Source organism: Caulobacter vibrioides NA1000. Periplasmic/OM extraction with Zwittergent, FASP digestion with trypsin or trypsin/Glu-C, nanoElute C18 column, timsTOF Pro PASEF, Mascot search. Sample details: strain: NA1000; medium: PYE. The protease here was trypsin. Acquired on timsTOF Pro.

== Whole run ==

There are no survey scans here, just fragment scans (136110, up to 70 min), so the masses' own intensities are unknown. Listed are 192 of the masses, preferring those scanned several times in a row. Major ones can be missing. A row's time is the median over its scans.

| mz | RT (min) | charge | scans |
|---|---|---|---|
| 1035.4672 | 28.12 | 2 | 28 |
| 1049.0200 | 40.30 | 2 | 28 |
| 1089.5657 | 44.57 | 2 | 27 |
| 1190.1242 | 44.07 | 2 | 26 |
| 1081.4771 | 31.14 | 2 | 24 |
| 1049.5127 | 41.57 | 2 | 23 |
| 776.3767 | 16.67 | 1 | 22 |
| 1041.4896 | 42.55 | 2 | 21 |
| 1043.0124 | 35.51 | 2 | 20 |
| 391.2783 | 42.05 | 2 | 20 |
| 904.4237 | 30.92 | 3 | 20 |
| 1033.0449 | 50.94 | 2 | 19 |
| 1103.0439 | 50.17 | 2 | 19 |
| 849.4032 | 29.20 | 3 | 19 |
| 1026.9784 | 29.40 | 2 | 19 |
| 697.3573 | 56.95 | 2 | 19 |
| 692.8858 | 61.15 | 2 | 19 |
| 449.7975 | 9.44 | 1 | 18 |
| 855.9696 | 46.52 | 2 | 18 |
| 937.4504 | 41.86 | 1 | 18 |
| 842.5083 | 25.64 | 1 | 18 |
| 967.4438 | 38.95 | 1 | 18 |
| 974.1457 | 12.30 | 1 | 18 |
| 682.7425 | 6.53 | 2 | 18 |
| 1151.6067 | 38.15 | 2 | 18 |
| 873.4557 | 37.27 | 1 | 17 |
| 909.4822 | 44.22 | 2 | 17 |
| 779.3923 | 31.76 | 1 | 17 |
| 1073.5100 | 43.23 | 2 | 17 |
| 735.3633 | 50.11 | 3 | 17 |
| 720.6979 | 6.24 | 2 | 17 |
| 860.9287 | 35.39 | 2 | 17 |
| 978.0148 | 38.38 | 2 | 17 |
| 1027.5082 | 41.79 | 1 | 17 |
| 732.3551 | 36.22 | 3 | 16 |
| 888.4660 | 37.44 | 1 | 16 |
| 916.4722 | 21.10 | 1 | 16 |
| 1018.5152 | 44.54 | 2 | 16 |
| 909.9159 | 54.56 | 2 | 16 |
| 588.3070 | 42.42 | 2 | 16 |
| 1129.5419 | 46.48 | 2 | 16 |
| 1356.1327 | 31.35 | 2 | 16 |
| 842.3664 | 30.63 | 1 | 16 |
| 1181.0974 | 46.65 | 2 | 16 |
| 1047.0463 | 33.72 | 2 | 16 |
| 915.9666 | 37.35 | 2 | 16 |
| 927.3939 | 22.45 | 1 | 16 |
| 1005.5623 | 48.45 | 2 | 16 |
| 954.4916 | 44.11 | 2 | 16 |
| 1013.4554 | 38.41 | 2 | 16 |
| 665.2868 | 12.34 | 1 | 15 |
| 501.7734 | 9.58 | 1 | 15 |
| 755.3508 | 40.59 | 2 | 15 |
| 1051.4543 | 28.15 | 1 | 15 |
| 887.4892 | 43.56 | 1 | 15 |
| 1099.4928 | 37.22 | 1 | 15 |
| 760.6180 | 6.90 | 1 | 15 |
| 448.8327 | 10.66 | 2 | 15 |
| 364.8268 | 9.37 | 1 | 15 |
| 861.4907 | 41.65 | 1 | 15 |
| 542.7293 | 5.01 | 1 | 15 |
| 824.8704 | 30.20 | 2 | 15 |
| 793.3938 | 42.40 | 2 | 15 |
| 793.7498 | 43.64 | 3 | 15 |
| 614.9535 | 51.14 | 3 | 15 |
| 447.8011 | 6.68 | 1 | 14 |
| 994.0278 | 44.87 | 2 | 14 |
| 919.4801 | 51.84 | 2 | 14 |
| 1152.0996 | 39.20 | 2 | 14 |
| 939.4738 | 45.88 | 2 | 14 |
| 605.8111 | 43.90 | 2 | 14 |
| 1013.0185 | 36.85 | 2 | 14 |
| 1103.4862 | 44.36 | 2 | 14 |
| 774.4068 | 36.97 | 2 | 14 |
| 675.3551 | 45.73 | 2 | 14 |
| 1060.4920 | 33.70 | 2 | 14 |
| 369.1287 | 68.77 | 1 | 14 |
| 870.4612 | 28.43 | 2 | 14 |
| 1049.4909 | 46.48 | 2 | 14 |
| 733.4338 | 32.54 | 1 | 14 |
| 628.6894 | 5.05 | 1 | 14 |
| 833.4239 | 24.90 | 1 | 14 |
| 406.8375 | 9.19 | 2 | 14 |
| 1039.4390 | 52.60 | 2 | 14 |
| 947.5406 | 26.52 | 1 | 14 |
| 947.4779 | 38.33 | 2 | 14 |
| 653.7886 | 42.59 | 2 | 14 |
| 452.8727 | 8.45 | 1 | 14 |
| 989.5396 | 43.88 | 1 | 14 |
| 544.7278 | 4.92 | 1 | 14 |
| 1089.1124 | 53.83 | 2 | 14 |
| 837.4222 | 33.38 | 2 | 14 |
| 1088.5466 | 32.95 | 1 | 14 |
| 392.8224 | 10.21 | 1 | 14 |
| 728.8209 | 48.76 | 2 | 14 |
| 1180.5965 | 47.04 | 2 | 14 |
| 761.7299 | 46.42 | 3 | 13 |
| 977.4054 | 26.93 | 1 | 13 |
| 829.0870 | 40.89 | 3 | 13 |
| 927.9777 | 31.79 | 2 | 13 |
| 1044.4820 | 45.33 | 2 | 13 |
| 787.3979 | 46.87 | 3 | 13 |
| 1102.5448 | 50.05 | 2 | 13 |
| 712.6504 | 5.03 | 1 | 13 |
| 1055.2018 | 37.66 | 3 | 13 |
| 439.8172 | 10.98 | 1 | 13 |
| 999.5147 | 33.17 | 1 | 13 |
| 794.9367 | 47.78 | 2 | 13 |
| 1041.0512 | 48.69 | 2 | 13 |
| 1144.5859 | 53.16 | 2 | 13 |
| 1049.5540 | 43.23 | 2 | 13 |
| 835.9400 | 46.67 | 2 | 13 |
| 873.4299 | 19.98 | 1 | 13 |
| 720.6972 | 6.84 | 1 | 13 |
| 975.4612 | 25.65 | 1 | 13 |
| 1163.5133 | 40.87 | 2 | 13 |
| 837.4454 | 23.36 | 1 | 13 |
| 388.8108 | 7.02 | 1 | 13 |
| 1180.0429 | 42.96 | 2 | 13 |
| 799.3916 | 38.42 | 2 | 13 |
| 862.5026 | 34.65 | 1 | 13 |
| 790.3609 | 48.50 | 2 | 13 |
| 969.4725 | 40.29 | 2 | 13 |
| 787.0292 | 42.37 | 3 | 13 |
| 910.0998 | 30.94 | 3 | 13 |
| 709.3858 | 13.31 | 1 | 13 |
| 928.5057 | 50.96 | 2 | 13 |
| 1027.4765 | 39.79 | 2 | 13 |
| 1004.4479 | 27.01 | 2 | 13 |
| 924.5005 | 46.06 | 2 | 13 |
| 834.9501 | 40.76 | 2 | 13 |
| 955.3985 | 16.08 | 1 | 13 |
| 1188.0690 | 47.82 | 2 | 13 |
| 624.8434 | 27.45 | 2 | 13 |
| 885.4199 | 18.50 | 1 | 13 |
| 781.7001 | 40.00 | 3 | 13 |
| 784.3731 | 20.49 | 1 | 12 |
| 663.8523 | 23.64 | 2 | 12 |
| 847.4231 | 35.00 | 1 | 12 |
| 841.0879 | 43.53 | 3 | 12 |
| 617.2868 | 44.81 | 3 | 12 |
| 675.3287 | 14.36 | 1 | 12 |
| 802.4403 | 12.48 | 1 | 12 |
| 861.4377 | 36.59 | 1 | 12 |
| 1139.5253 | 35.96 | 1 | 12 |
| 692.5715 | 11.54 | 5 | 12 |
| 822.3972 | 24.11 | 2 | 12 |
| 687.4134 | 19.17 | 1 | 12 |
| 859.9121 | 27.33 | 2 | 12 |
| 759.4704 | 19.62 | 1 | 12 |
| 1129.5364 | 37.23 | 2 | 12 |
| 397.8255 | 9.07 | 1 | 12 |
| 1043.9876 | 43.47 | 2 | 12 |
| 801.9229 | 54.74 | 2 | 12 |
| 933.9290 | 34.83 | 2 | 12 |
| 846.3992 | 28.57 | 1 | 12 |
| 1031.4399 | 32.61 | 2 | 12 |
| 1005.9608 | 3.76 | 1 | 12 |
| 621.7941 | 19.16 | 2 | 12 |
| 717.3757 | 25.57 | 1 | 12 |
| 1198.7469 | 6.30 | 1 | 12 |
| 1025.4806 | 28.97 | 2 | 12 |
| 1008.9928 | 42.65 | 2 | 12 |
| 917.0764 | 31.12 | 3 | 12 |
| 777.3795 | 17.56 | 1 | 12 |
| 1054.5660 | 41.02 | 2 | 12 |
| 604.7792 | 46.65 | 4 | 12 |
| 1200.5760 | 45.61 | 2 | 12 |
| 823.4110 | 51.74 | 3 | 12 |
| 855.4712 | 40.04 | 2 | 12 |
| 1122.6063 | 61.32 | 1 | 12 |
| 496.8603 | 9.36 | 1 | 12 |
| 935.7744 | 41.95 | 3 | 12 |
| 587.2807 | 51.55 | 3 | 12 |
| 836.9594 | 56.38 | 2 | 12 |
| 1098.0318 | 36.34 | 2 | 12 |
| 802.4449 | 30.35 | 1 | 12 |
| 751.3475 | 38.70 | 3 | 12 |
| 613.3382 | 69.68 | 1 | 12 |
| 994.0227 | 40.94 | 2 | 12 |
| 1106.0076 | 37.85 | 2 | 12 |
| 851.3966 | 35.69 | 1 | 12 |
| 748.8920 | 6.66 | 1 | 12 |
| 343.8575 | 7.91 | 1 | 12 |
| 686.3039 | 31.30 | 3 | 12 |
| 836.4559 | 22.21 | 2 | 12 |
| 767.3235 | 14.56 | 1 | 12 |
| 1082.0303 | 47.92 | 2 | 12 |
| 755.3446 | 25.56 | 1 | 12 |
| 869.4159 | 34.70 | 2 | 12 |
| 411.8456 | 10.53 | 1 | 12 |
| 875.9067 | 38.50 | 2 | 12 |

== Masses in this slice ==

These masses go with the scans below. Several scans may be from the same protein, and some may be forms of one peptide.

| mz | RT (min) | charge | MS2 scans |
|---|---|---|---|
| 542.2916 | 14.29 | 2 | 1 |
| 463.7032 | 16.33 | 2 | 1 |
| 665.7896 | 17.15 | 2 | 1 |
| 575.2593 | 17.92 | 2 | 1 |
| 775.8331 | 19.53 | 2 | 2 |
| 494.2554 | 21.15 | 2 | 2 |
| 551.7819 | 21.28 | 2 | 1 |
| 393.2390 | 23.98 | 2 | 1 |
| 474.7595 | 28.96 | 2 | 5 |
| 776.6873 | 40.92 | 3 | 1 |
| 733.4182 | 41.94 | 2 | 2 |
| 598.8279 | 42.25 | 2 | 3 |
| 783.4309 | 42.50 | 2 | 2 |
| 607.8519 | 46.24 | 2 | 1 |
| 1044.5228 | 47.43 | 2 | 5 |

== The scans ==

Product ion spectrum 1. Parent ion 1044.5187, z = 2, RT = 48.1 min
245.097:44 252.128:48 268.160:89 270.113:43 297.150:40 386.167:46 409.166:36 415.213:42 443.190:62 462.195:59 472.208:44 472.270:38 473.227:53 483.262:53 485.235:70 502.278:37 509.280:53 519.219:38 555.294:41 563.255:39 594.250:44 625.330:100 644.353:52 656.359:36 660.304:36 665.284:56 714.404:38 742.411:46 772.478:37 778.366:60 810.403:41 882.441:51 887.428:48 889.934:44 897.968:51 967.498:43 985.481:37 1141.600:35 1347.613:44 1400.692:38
Possible identities:
1. VSVNTAAVENPDLIAGGADAFG 90%
From: Imidazole glycerol phosphate synthase subunit HisF (hisF, B8GW15)
Fragment annotation:
245.097 44 ?
252.128 48 ?
268.160 89 b(3)-18
270.113 43 ?
297.150 40 ?
386.167 46 ?
409.166 36 y(4)
415.213 42 ?
443.190 62 ?
462.195 59 y(5)-18
472.208 44 ?
472.270 38 ?
473.227 53 ?
483.262 53 b(5)-18
485.235 70 ?
502.278 37 ?
509.280 53 ?
519.219 38 y(6)-18
555.294 41 ?
563.255 39 ?
594.250 44 y(7)
625.330 100 b(7)-18
644.353 52 ?
656.359 36 ?
660.304 36 ?
665.284 56 y(8)
714.404 38 a(8)
742.411 46 b(8)
772.478 37 ?
778.366 60 y(9)
810.403 41 ?
882.441 51 ?
887.428 48 ?
889.934 44 ?
897.968 51 ?
967.498 43 b(10)-18
985.481 37 b(10)
1141.600 35 ?
1347.613 44 ?
1400.692 38 ?

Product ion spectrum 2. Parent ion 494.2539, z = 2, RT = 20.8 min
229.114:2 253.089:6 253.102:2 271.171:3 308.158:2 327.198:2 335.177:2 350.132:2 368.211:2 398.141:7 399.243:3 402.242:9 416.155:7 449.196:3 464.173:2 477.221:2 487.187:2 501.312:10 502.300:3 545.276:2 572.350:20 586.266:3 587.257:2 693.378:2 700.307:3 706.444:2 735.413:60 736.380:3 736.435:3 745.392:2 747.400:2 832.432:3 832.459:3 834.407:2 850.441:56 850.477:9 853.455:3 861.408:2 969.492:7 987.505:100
Possible identities:
1. HDYAVNLR 99%
From: Conserved hypothetical membrane protein (CCNA_03059, A0A0H3CBA6)
Fragment annotation:
229.114 2 ?
253.089 6 b(2)
253.102 2 ?
271.171 3 ?
308.158 2 ?
327.198 2 ?
335.177 2 ?
350.132 2 int. DYA
368.211 2 y(6)(2+)
398.141 7 b(3)-18
399.243 3 ?
402.242 9 y(3)
416.155 7 b(3)
449.196 3 ?
464.173 2 ?
477.221 2 ?
487.187 2 b(4)
501.312 10 y(4)
502.300 3 ?
545.276 2 ?
572.350 20 y(5)
586.266 3 b(5)
587.257 2 ?
693.378 2 ?
700.307 3 b(6)
706.444 2 ?
735.413 60 y(6)
736.380 3 ?
736.435 3 ?
745.392 2 ?
747.400 2 ?
832.432 3 y(7)-18
832.459 3 ?
834.407 2 ?
850.441 56 y(7)
850.477 9 ?
853.455 3 ?
861.408 2 ?
969.492 7 ?
987.505 100 ?

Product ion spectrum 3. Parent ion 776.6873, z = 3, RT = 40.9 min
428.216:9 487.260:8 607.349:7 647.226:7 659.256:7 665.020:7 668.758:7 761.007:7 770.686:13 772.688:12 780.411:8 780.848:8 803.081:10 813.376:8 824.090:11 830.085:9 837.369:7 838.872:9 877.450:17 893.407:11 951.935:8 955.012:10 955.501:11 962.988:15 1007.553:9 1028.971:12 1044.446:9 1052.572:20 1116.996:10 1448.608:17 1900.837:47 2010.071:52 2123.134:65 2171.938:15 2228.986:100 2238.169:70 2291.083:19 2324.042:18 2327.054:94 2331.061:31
Possible identities:
1. VGDGVDYTMDHSTAIYLMDPK 90%
From: SCO1/SenC family protein (CCNA_00249, A0A0H3C446)
Fragment annotation:
428.216 9 b(5)
487.260 8 ?
607.349 7 ?
647.226 7 ?
659.256 7 ?
665.020 7 ?
668.758 7 ?
761.007 7 ?
770.686 13 precursor-18(3+)
772.688 12 ?
780.411 8 ?
780.848 8 ?
803.081 10 ?
813.376 8 ?
824.090 11 ?
830.085 9 ?
837.369 7 ?
838.872 9 ?
877.450 17 ?
893.407 11 y(15)(2+)
951.935 8 ?
955.012 10 ?
955.501 11 ?
962.988 15 ?
1007.553 9 ?
1028.971 12 y(18)(2+)
1044.446 9 ?
1052.572 20 ?
1116.996 10 ?
1448.608 17 ?
1900.837 47 y(16)
2010.071 52 ?
2123.134 65 ?
2171.938 15 y(19)
2228.986 100 y(20)
2238.169 70 ?
2291.083 19 ?
2324.042 18 ?
2327.054 94 ?
2331.061 31 ?

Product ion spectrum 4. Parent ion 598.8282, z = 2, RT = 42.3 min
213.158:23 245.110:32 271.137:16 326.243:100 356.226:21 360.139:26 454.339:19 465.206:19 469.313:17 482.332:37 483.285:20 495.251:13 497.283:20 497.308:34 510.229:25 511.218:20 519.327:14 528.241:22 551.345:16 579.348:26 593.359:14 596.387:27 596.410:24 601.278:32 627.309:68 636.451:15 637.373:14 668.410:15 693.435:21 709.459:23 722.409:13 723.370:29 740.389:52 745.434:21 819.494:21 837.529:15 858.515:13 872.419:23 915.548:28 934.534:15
Possible identities:
1. VILVGNLGADPE 99%
From: Single-stranded DNA-binding protein (ssb, Q9A894)
Fragment annotation:
213.158 23 b(2)
245.110 32 y(2)
271.137 16 int. VGN
326.243 100 b(3)
356.226 21 ?
360.139 26 y(3)
454.339 19 a(5)
465.206 19 ?
469.313 17 ?
482.332 37 b(5)
483.285 20 ?
495.251 13 ?
497.283 20 ?
497.308 34 ?
510.229 25 ?
511.218 20 ?
519.327 14 ?
528.241 22 ?
551.345 16 ?
579.348 26 b(6)-17
593.359 14 ?
596.387 27 b(6)
596.410 24 ?
601.278 32 y(6)
627.309 68 ?
636.451 15 ?
637.373 14 ?
668.410 15 ?
693.435 21 ?
709.459 23 b(7)
722.409 13 ?
723.370 29 ?
740.389 52 ?
745.434 21 ?
819.494 21 b(9)-18
837.529 15 b(9)
858.515 13 ?
872.419 23 ?
915.548 28 ?
934.534 15 b(10)-18

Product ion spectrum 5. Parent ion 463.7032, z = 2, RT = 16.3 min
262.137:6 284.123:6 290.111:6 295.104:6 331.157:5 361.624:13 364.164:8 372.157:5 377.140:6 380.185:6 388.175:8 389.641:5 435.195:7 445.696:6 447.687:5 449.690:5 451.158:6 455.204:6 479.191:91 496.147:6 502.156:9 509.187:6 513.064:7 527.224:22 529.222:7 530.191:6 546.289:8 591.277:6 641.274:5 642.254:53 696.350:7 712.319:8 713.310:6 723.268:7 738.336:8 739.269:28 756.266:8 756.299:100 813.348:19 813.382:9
Possible identities:
1. GINYGC[Carbamidomethyl]DK 99%
From: Nodulation protein N (CCNA_00991, A0A0H3C8C7)
Fragment annotation:
262.137 6 y(2)
284.123 6 ?
290.111 6 ?
295.104 6 ?
331.157 5 ?
361.624 13 ?
364.164 8 ?
372.157 5 ?
377.140 6 ?
380.185 6 ?
388.175 8 ?
389.641 5 ?
435.195 7 y(7)(2+)
445.696 6 ?
447.687 5 ?
449.690 5 ?
451.158 6 ?
455.204 6 ?
479.191 91 y(4)
496.147 6 int. YGC[Carbamidomethyl]D
502.156 9 ?
509.187 6 ?
513.064 7 ?
527.224 22 ?
529.222 7 ?
530.191 6 ?
546.289 8 ?
591.277 6 ?
641.274 5 ?
642.254 53 y(5)
696.350 7 ?
712.319 8 ?
713.310 6 ?
723.268 7 ?
738.336 8 ?
739.269 28 y(6)-17
756.266 8 ?
756.299 100 y(6)
813.348 19 ?
813.382 9 ?

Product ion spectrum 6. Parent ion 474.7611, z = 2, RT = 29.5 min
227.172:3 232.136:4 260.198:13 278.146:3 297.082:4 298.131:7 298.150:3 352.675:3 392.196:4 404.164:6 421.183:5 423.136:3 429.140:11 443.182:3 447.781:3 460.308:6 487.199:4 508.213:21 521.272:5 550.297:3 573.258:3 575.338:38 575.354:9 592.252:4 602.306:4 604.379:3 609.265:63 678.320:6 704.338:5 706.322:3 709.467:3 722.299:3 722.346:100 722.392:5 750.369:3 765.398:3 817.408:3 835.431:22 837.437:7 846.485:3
Possible identities:
1. ILLTSMDR 99%
From: Imidazole glycerol phosphate synthase subunit HisF (hisF, B8GW15)
Fragment annotation:
227.172 3 b(2)
232.136 4 ?
260.198 13 ?
278.146 3 ?
297.082 4 ?
298.131 7 ?
298.150 3 ?
352.675 3 y(6)-18(2+)
392.196 4 ?
404.164 6 y(3)-17
421.183 5 y(3)
423.136 3 ?
429.140 11 ?
443.182 3 ?
447.781 3 ?
460.308 6 ?
487.199 4 ?
508.213 21 y(4)
521.272 5 ?
550.297 3 ?
573.258 3 ?
575.338 38 ?
575.354 9 ?
592.252 4 ?
602.306 4 ?
604.379 3 ?
609.265 63 y(5)
678.320 6 ?
704.338 5 y(6)-18
706.322 3 ?
709.467 3 ?
722.299 3 ?
722.346 100 y(6)
722.392 5 ?
750.369 3 ?
765.398 3 ?
817.408 3 y(7)-18
835.431 22 y(7)
837.437 7 ?
846.485 3 ?

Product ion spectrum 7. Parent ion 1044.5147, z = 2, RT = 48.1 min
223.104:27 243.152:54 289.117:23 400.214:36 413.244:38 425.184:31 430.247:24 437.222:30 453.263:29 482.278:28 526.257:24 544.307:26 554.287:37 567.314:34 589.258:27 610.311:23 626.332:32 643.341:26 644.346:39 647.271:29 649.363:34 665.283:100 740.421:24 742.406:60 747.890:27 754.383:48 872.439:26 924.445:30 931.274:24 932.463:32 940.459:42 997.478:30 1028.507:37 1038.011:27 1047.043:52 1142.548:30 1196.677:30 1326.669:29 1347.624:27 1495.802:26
Possible identities:
1. VSVNTAAVENPDLIAGGADAFG 60%
2. none of these 40%
From: Imidazole glycerol phosphate synthase subunit HisF (hisF, B8GW15), if the peptide is right
Fragment annotation:
223.104 27 y(2)
243.152 54 ?
289.117 23 ?
400.214 36 b(4)
413.244 38 ?
425.184 31 ?
430.247 24 ?
437.222 30 ?
453.263 29 ?
482.278 28 ?
526.257 24 ?
544.307 26 ?
554.287 37 b(6)-18
567.314 34 ?
589.258 27 ?
610.311 23 ?
626.332 32 ?
643.341 26 b(7)
644.346 39 ?
647.271 29 y(8)-18
649.363 34 ?
665.283 100 y(8)
740.421 24 ?
742.406 60 b(8)
747.890 27 ?
754.383 48 ?
872.439 26 ?
924.445 30 ?
931.274 24 ?
932.463 32 ?
940.459 42 ?
997.478 30 ?
1028.507 37 ?
1038.011 27 ?
1047.043 52 ?
1142.548 30 ?
1196.677 30 ?
1326.669 29 ?
1347.624 27 ?
1495.802 26 ?

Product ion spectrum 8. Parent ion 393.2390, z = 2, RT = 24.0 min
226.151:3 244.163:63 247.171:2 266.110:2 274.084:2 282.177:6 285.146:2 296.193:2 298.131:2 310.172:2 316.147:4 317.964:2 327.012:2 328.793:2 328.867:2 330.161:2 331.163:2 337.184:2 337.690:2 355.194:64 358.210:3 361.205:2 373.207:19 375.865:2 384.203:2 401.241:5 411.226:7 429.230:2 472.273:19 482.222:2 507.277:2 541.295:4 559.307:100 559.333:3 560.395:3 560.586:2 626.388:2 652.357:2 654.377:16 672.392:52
Possible identities:
1. LLSVEPK 99%
From: Nodulation protein N (CCNA_00991, A0A0H3C8C7)
Fragment annotation:
226.151 3 ?
244.163 63 y(2)
247.171 2 ?
266.110 2 ?
274.084 2 ?
282.177 6 ?
285.146 2 ?
296.193 2 b(3)-18
298.131 2 ?
310.172 2 ?
316.147 4 int. SVE
317.964 2 ?
327.012 2 ?
328.793 2 ?
328.867 2 ?
330.161 2 ?
331.163 2 ?
337.184 2 ?
337.690 2 ?
355.194 64 y(3)-18
358.210 3 ?
361.205 2 ?
373.207 19 y(3)
375.865 2 ?
384.203 2 ?
401.241 5 ?
411.226 7 ?
429.230 2 int. LSVE
472.273 19 y(4)
482.222 2 ?
507.277 2 ?
541.295 4 y(5)-18
559.307 100 y(5)
559.333 3 ?
560.395 3 ?
560.586 2 ?
626.388 2 ?
652.357 2 ?
654.377 16 y(6)-18
672.392 52 y(6)

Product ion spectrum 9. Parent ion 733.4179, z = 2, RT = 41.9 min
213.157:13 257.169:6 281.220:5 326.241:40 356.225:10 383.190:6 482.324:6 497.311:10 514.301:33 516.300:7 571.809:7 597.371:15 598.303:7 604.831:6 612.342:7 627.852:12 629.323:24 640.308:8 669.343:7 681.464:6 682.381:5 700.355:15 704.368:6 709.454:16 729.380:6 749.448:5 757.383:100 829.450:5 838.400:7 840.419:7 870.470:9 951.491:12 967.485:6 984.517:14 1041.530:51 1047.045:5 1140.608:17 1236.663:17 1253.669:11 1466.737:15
Compared with scan 4, this peptide measures about 269.18 Da heavier. Shared peaks include scan 4's b(2), b(3), b(5) and b(7). Shifted by that mass: scan 4's y(2) to 514.301 (y(4) here), y(3) to 629.323 (y(5) here), y(6) to 870.470 (y(8) here).
Possible identities:
1. VILVGNLGADPEIR 99%
From: Single-stranded DNA-binding protein (ssb, Q9A894)
Fragment annotation:
213.157 13 b(2)
257.169 6 ?
281.220 5 ?
326.241 40 b(3)
356.225 10 ?
383.190 6 ?
482.324 6 b(5)
497.311 10 ?
514.301 33 y(4)
516.300 7 ?
571.809 7 ?
597.371 15 ?
598.303 7 ?
604.831 6 ?
612.342 7 ?
627.852 12 ?
629.323 24 y(5)
640.308 8 ?
669.343 7 ?
681.464 6 a(7)
682.381 5 ?
700.355 15 y(6)
704.368 6 ?
709.454 16 b(7)
729.380 6 ?
749.448 5 b(8)-17
757.383 100 y(7)
829.450 5 ?
838.400 7 ?
840.419 7 ?
870.470 9 y(8)
951.491 12 ?
967.485 6 y(9)-17
984.517 14 y(9)
1041.530 51 y(10)
1047.045 5 ?
1140.608 17 y(11)
1236.663 17 y(12)-17
1253.669 11 y(12)
1466.737 15 ?

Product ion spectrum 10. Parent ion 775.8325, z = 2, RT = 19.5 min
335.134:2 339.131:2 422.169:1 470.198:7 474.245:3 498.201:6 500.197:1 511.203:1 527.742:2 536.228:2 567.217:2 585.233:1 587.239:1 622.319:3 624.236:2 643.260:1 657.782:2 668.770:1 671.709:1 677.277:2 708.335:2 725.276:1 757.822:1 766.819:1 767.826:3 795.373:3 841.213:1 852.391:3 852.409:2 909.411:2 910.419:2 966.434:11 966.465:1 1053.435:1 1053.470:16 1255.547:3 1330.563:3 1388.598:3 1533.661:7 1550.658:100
Possible identities:
1. YGGGYSGGGSSFGGGQR 99%
From: Single-stranded DNA-binding protein (ssb, Q9A894)
Fragment annotation:
335.134 2 b(4)
339.131 2 ?
422.169 1 ?
470.198 7 ?
474.245 3 y(5)
498.201 6 b(5)
500.197 1 ?
511.203 1 ?
527.742 2 ?
536.228 2 ?
567.217 2 b(6)-18
585.233 1 b(6)
587.239 1 ?
622.319 3 ?
624.236 2 b(7)-18
643.260 1 ?
657.782 2 ?
668.770 1 ?
671.709 1 ?
677.277 2 ?
708.335 2 y(7)
725.276 1 ?
757.822 1 ?
766.819 1 precursor-18(2+)
767.826 3 ?
795.373 3 y(8)
841.213 1 ?
852.391 3 y(9)
852.409 2 ?
909.411 2 y(10)
910.419 2 y(10) 13C
966.434 11 y(11)
966.465 1 ?
1053.435 1 ?
1053.470 16 y(12)
1255.547 3 y(14)-18
1330.563 3 y(15)
1388.598 3 ?
1533.661 7 ?
1550.658 100 precursor

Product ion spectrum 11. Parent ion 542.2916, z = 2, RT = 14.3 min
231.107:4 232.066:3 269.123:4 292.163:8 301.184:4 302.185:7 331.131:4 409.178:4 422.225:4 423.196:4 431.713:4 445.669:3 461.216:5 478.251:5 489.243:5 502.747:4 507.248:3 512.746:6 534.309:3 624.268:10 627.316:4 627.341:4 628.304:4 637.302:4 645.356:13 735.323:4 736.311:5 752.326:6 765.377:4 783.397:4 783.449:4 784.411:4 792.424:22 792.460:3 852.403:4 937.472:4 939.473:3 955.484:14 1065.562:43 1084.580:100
Possible identities:
1. KYFSEKPGK 99%
From: Ferredoxin-1 (fdxA, Q45972)
Fragment annotation:
231.107 4 ?
232.066 3 ?
269.123 4 ?
292.163 8 b(2)
301.184 4 y(3)
302.185 7 ?
331.131 4 ?
409.178 4 ?
422.225 4 ?
423.196 4 ?
431.713 4 ?
445.669 3 ?
461.216 5 ?
478.251 5 y(8)(2+)
489.243 5 ?
502.747 4 ?
507.248 3 ?
512.746 6 ?
534.309 3 ?
624.268 10 ?
627.316 4 ?
627.341 4 y(6)-18
628.304 4 ?
637.302 4 b(5)-18
645.356 13 y(6)
735.323 4 ?
736.311 5 ?
752.326 6 ?
765.377 4 b(6)-18
783.397 4 b(6)
783.449 4 ?
784.411 4 ?
792.424 22 y(7)
792.460 3 ?
852.403 4 ?
937.472 4 b(8)
939.473 3 ?
955.484 14 y(8)
1065.562 43 ?
1084.580 100 ?

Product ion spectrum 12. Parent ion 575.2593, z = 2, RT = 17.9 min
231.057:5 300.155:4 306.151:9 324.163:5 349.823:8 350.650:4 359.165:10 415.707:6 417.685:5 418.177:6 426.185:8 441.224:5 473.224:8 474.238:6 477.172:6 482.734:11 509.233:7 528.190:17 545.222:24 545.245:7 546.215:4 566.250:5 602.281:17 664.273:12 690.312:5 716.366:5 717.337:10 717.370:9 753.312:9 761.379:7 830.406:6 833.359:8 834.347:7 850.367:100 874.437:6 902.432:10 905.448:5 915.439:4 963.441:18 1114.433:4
Possible identities:
1. GELPAHPAEND 99%
From: Type 1 glutamine amidotransferase (GATase1) domain protein (CCNA_00414, A0A0H3C3K7)
Fragment annotation:
231.057 5 y(2)-17
300.155 4 b(3)
306.151 9 ?
324.163 5 ?
349.823 8 ?
350.650 4 ?
359.165 10 ?
415.707 6 ?
417.685 5 ?
418.177 6 ?
426.185 8 ?
441.224 5 ?
473.224 8 y(9)-18(2+)
474.238 6 ?
477.172 6 ?
482.734 11 ?
509.233 7 ?
528.190 17 y(5)-17
545.222 24 y(5)
545.245 7 ?
546.215 4 ?
566.250 5 precursor-18(2+)
602.281 17 ?
664.273 12 y(6)-18
690.312 5 ?
716.366 5 ?
717.337 10 ?
717.370 9 ?
753.312 9 y(7)
761.379 7 ?
830.406 6 ?
833.359 8 ?
834.347 7 ?
850.367 100 y(8)
874.437 6 a(9)
902.432 10 b(9)
905.448 5 ?
915.439 4 ?
963.441 18 y(9)
1114.433 4 ?

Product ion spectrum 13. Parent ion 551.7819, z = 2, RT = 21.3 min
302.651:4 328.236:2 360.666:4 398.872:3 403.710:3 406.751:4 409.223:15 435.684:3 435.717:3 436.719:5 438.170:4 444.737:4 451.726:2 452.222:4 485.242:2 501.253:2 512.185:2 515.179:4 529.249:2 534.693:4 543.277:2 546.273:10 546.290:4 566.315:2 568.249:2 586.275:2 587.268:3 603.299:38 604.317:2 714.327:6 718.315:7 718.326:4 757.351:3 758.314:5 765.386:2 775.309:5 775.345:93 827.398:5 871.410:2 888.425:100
Possible identities:
1. TLLGDGHAYR 99%
From: Type 1 glutamine amidotransferase (GATase1) domain protein (CCNA_00414, A0A0H3C3K7)
Fragment annotation:
302.651 4 ?
328.236 2 ?
360.666 4 ?
398.872 3 ?
403.710 3 ?
406.751 4 ?
409.223 15 y(3)
435.684 3 ?
435.717 3 y(8)-18(2+)
436.719 5 ?
438.170 4 ?
444.737 4 ?
451.726 2 ?
452.222 4 ?
485.242 2 ?
501.253 2 y(9)(2+)
512.185 2 ?
515.179 4 ?
529.249 2 y(4)-17
534.693 4 ?
543.277 2 precursor-17(2+)
546.273 10 y(4)
546.290 4 ?
566.315 2 ?
568.249 2 ?
586.275 2 y(5)-17
587.268 3 ?
603.299 38 y(5)
604.317 2 ?
714.327 6 ?
718.315 7 ?
718.326 4 y(6)
757.351 3 y(7)-18
758.314 5 y(7)-17
765.386 2 b(8)
775.309 5 ?
775.345 93 y(7)
827.398 5 ?
871.410 2 y(8)-17
888.425 100 y(8)

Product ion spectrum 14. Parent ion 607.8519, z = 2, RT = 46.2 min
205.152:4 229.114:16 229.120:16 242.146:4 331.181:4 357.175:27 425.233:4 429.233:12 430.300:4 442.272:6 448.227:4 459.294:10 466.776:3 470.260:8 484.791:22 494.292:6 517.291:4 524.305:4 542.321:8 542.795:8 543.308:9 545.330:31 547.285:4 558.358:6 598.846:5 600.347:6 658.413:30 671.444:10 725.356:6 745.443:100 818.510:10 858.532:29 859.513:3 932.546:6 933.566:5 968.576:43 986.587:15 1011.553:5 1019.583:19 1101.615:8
Possible identities:
1. LDQLSIDLLGK 99%
From: Conserved hypothetical membrane protein (CCNA_03059, A0A0H3CBA6)
Fragment annotation:
205.152 4 ?
229.114 16 ?
229.120 16 b(2)
242.146 4 ?
331.181 4 ?
357.175 27 b(3)
425.233 4 ?
429.233 12 int. LSID
430.300 4 y(4)
442.272 6 ?
448.227 4 ?
459.294 10 ?
466.776 3 ?
470.260 8 b(4)
484.791 22 y(9)-18(2+)
494.292 6 ?
517.291 4 ?
524.305 4 ?
542.321 8 ?
542.795 8 y(10)-17(2+)
543.308 9 ?
545.330 31 y(5)
547.285 4 ?
558.358 6 ?
598.846 5 precursor-18(2+)
600.347 6 ?
658.413 30 y(6)
671.444 10 ?
725.356 6 ?
745.443 100 y(7)
818.510 10 ?
858.532 29 y(8)
859.513 3 ?
932.546 6 ?
933.566 5 ?
968.576 43 y(9)-18
986.587 15 y(9)
1011.553 5 ?
1019.583 19 ?
1101.615 8 y(10)

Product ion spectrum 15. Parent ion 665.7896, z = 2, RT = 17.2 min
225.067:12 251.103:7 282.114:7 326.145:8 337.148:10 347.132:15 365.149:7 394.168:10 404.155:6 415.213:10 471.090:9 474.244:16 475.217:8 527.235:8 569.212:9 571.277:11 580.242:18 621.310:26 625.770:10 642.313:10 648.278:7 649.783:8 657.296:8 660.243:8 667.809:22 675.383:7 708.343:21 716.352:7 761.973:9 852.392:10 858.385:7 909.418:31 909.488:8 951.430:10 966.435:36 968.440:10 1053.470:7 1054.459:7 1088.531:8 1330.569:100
Against scan 10, this peptide measures about 220.09 Da lighter. Shared peaks include scan 10's y(5), y(7), y(9), y(10), y(11) and y(12). Shifted by that mass: that scan's b(6) to 365.149 (b(4) here).
Possible identities:
1. GGYSGGGSSFGGGQR 99%
From: Single-stranded DNA-binding protein (ssb, Q9A894)
Fragment annotation:
225.067 12 ?
251.103 7 ?
282.114 7 ?
326.145 8 ?
337.148 10 ?
347.132 15 b(4)-18
365.149 7 b(4)
394.168 10 ?
404.155 6 b(5)-18
415.213 10 ?
471.090 9 ?
474.244 16 y(5)
475.217 8 y(11)-17(2+)
527.235 8 y(12)(2+)
569.212 9 ?
571.277 11 ?
580.242 18 ?
621.310 26 y(6)
625.770 10 ?
642.313 10 ?
648.278 7 ?
649.783 8 ?
657.296 8 ?
660.243 8 ?
667.809 22 ?
675.383 7 ?
708.343 21 y(7)
716.352 7 ?
761.973 9 ?
852.392 10 y(9)
858.385 7 ?
909.418 31 y(10)
909.488 8 ?
951.430 10 ?
966.435 36 y(11)
968.440 10 ?
1053.470 7 y(12)
1054.459 7 ?
1088.531 8 ?
1330.569 100 precursor

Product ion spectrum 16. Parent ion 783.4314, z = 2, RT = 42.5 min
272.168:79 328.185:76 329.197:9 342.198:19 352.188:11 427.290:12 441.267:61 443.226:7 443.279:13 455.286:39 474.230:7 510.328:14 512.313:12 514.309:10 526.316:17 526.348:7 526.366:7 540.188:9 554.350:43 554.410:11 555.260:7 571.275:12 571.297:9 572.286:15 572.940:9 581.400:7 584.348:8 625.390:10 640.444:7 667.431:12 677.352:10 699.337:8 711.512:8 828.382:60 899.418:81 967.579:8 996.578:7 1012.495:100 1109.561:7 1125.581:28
Possible identities:
1. VIDLILAEQPSDPR 99%
From: Conserved hypothetical membrane protein (CCNA_03059, A0A0H3CBA6)
Fragment annotation:
272.168 79 y(2)
328.185 76 b(3)
329.197 9 ?
342.198 19 int. IDL
352.188 11 ?
427.290 12 ?
441.267 61 b(4)
443.226 7 ?
443.279 13 ?
455.286 39 int. IDLI
474.230 7 y(4)
510.328 14 ?
512.313 12 ?
514.309 10 ?
526.316 17 ?
526.348 7 ?
526.366 7 ?
540.188 9 ?
554.350 43 b(5)
554.410 11 ?
555.260 7 ?
571.275 12 y(5)
571.297 9 ?
572.286 15 ?
572.940 9 ?
581.400 7 ?
584.348 8 ?
625.390 10 ?
640.444 7 ?
667.431 12 b(6)
677.352 10 y(12)(2+)
699.337 8 y(6)
711.512 8 ?
828.382 60 y(7)
899.418 81 y(8)
967.579 8 ?
996.578 7 ?
1012.495 100 y(9)
1109.561 7 ?
1125.581 28 y(10)

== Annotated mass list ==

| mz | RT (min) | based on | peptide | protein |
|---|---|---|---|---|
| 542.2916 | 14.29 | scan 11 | KYFSEKPGK | fdxA |
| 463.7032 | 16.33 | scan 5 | GINYGC[Carbamidomethyl]DK | Nodulation protein N (A0A0H3C8C7) |
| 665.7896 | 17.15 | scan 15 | GGYSGGGSSFGGGQR | ssb |
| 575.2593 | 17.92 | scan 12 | GELPAHPAEND | Type 1 glutamine amidotransferase (GATase1) domain protein (A0A0H3C3K7) |
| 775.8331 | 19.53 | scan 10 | YGGGYSGGGSSFGGGQR | ssb |
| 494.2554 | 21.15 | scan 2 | HDYAVNLR | Conserved hypothetical membrane protein (A0A0H3CBA6) |
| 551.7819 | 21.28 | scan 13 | TLLGDGHAYR | Type 1 glutamine amidotransferase (GATase1) domain protein (A0A0H3C3K7) |
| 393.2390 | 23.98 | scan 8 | LLSVEPK | Nodulation protein N (A0A0H3C8C7) |
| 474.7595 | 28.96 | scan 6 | ILLTSMDR | hisF |
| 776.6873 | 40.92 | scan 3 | VGDGVDYTMDHSTAIYLMDPK | SCO1/SenC family protein (A0A0H3C446) |
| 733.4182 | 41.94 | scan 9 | VILVGNLGADPEIR | ssb |
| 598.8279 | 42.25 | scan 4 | VILVGNLGADPE | ssb |
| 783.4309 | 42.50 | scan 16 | VIDLILAEQPSDPR | Conserved hypothetical membrane protein (A0A0H3CBA6) |
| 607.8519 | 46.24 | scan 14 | LDQLSIDLLGK | Conserved hypothetical membrane protein (A0A0H3CBA6) |
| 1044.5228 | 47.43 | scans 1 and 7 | VSVNTAAVENPDLIAGGADAFG | hisF |

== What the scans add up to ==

- Scans 1 and 6: 2 peptides of Imidazole glycerol phosphate synthase subunit HisF (hisF, B8GW15). These scans cover residues 100-121 and 170-177 of its 260 residues. Scan 7 may belong here too.
- Scans 2, 14 and 16: 3 peptides of Conserved hypothetical membrane protein (CCNA_03059, A0A0H3CBA6). These scans cover residues 6-16, 28-41 and 131-138 of its 185 residues.
- Scans 4, 9, 10 and 15: 4 peptides of Single-stranded DNA-binding protein (ssb, Q9A894). These scans cover residues 8-21 and 131-147 of its 167 residues.
- Scans 5 and 8: 2 peptides of Nodulation protein N (CCNA_00991, A0A0H3C8C7). These scans cover residues 84-91 and 110-116 of its 148 residues.
- Scans 12 and 13: 2 peptides of Type 1 glutamine amidotransferase (GATase1) domain protein (CCNA_00414, A0A0H3C3K7). These scans cover residues 28-37 and 44-54 of its 233 residues.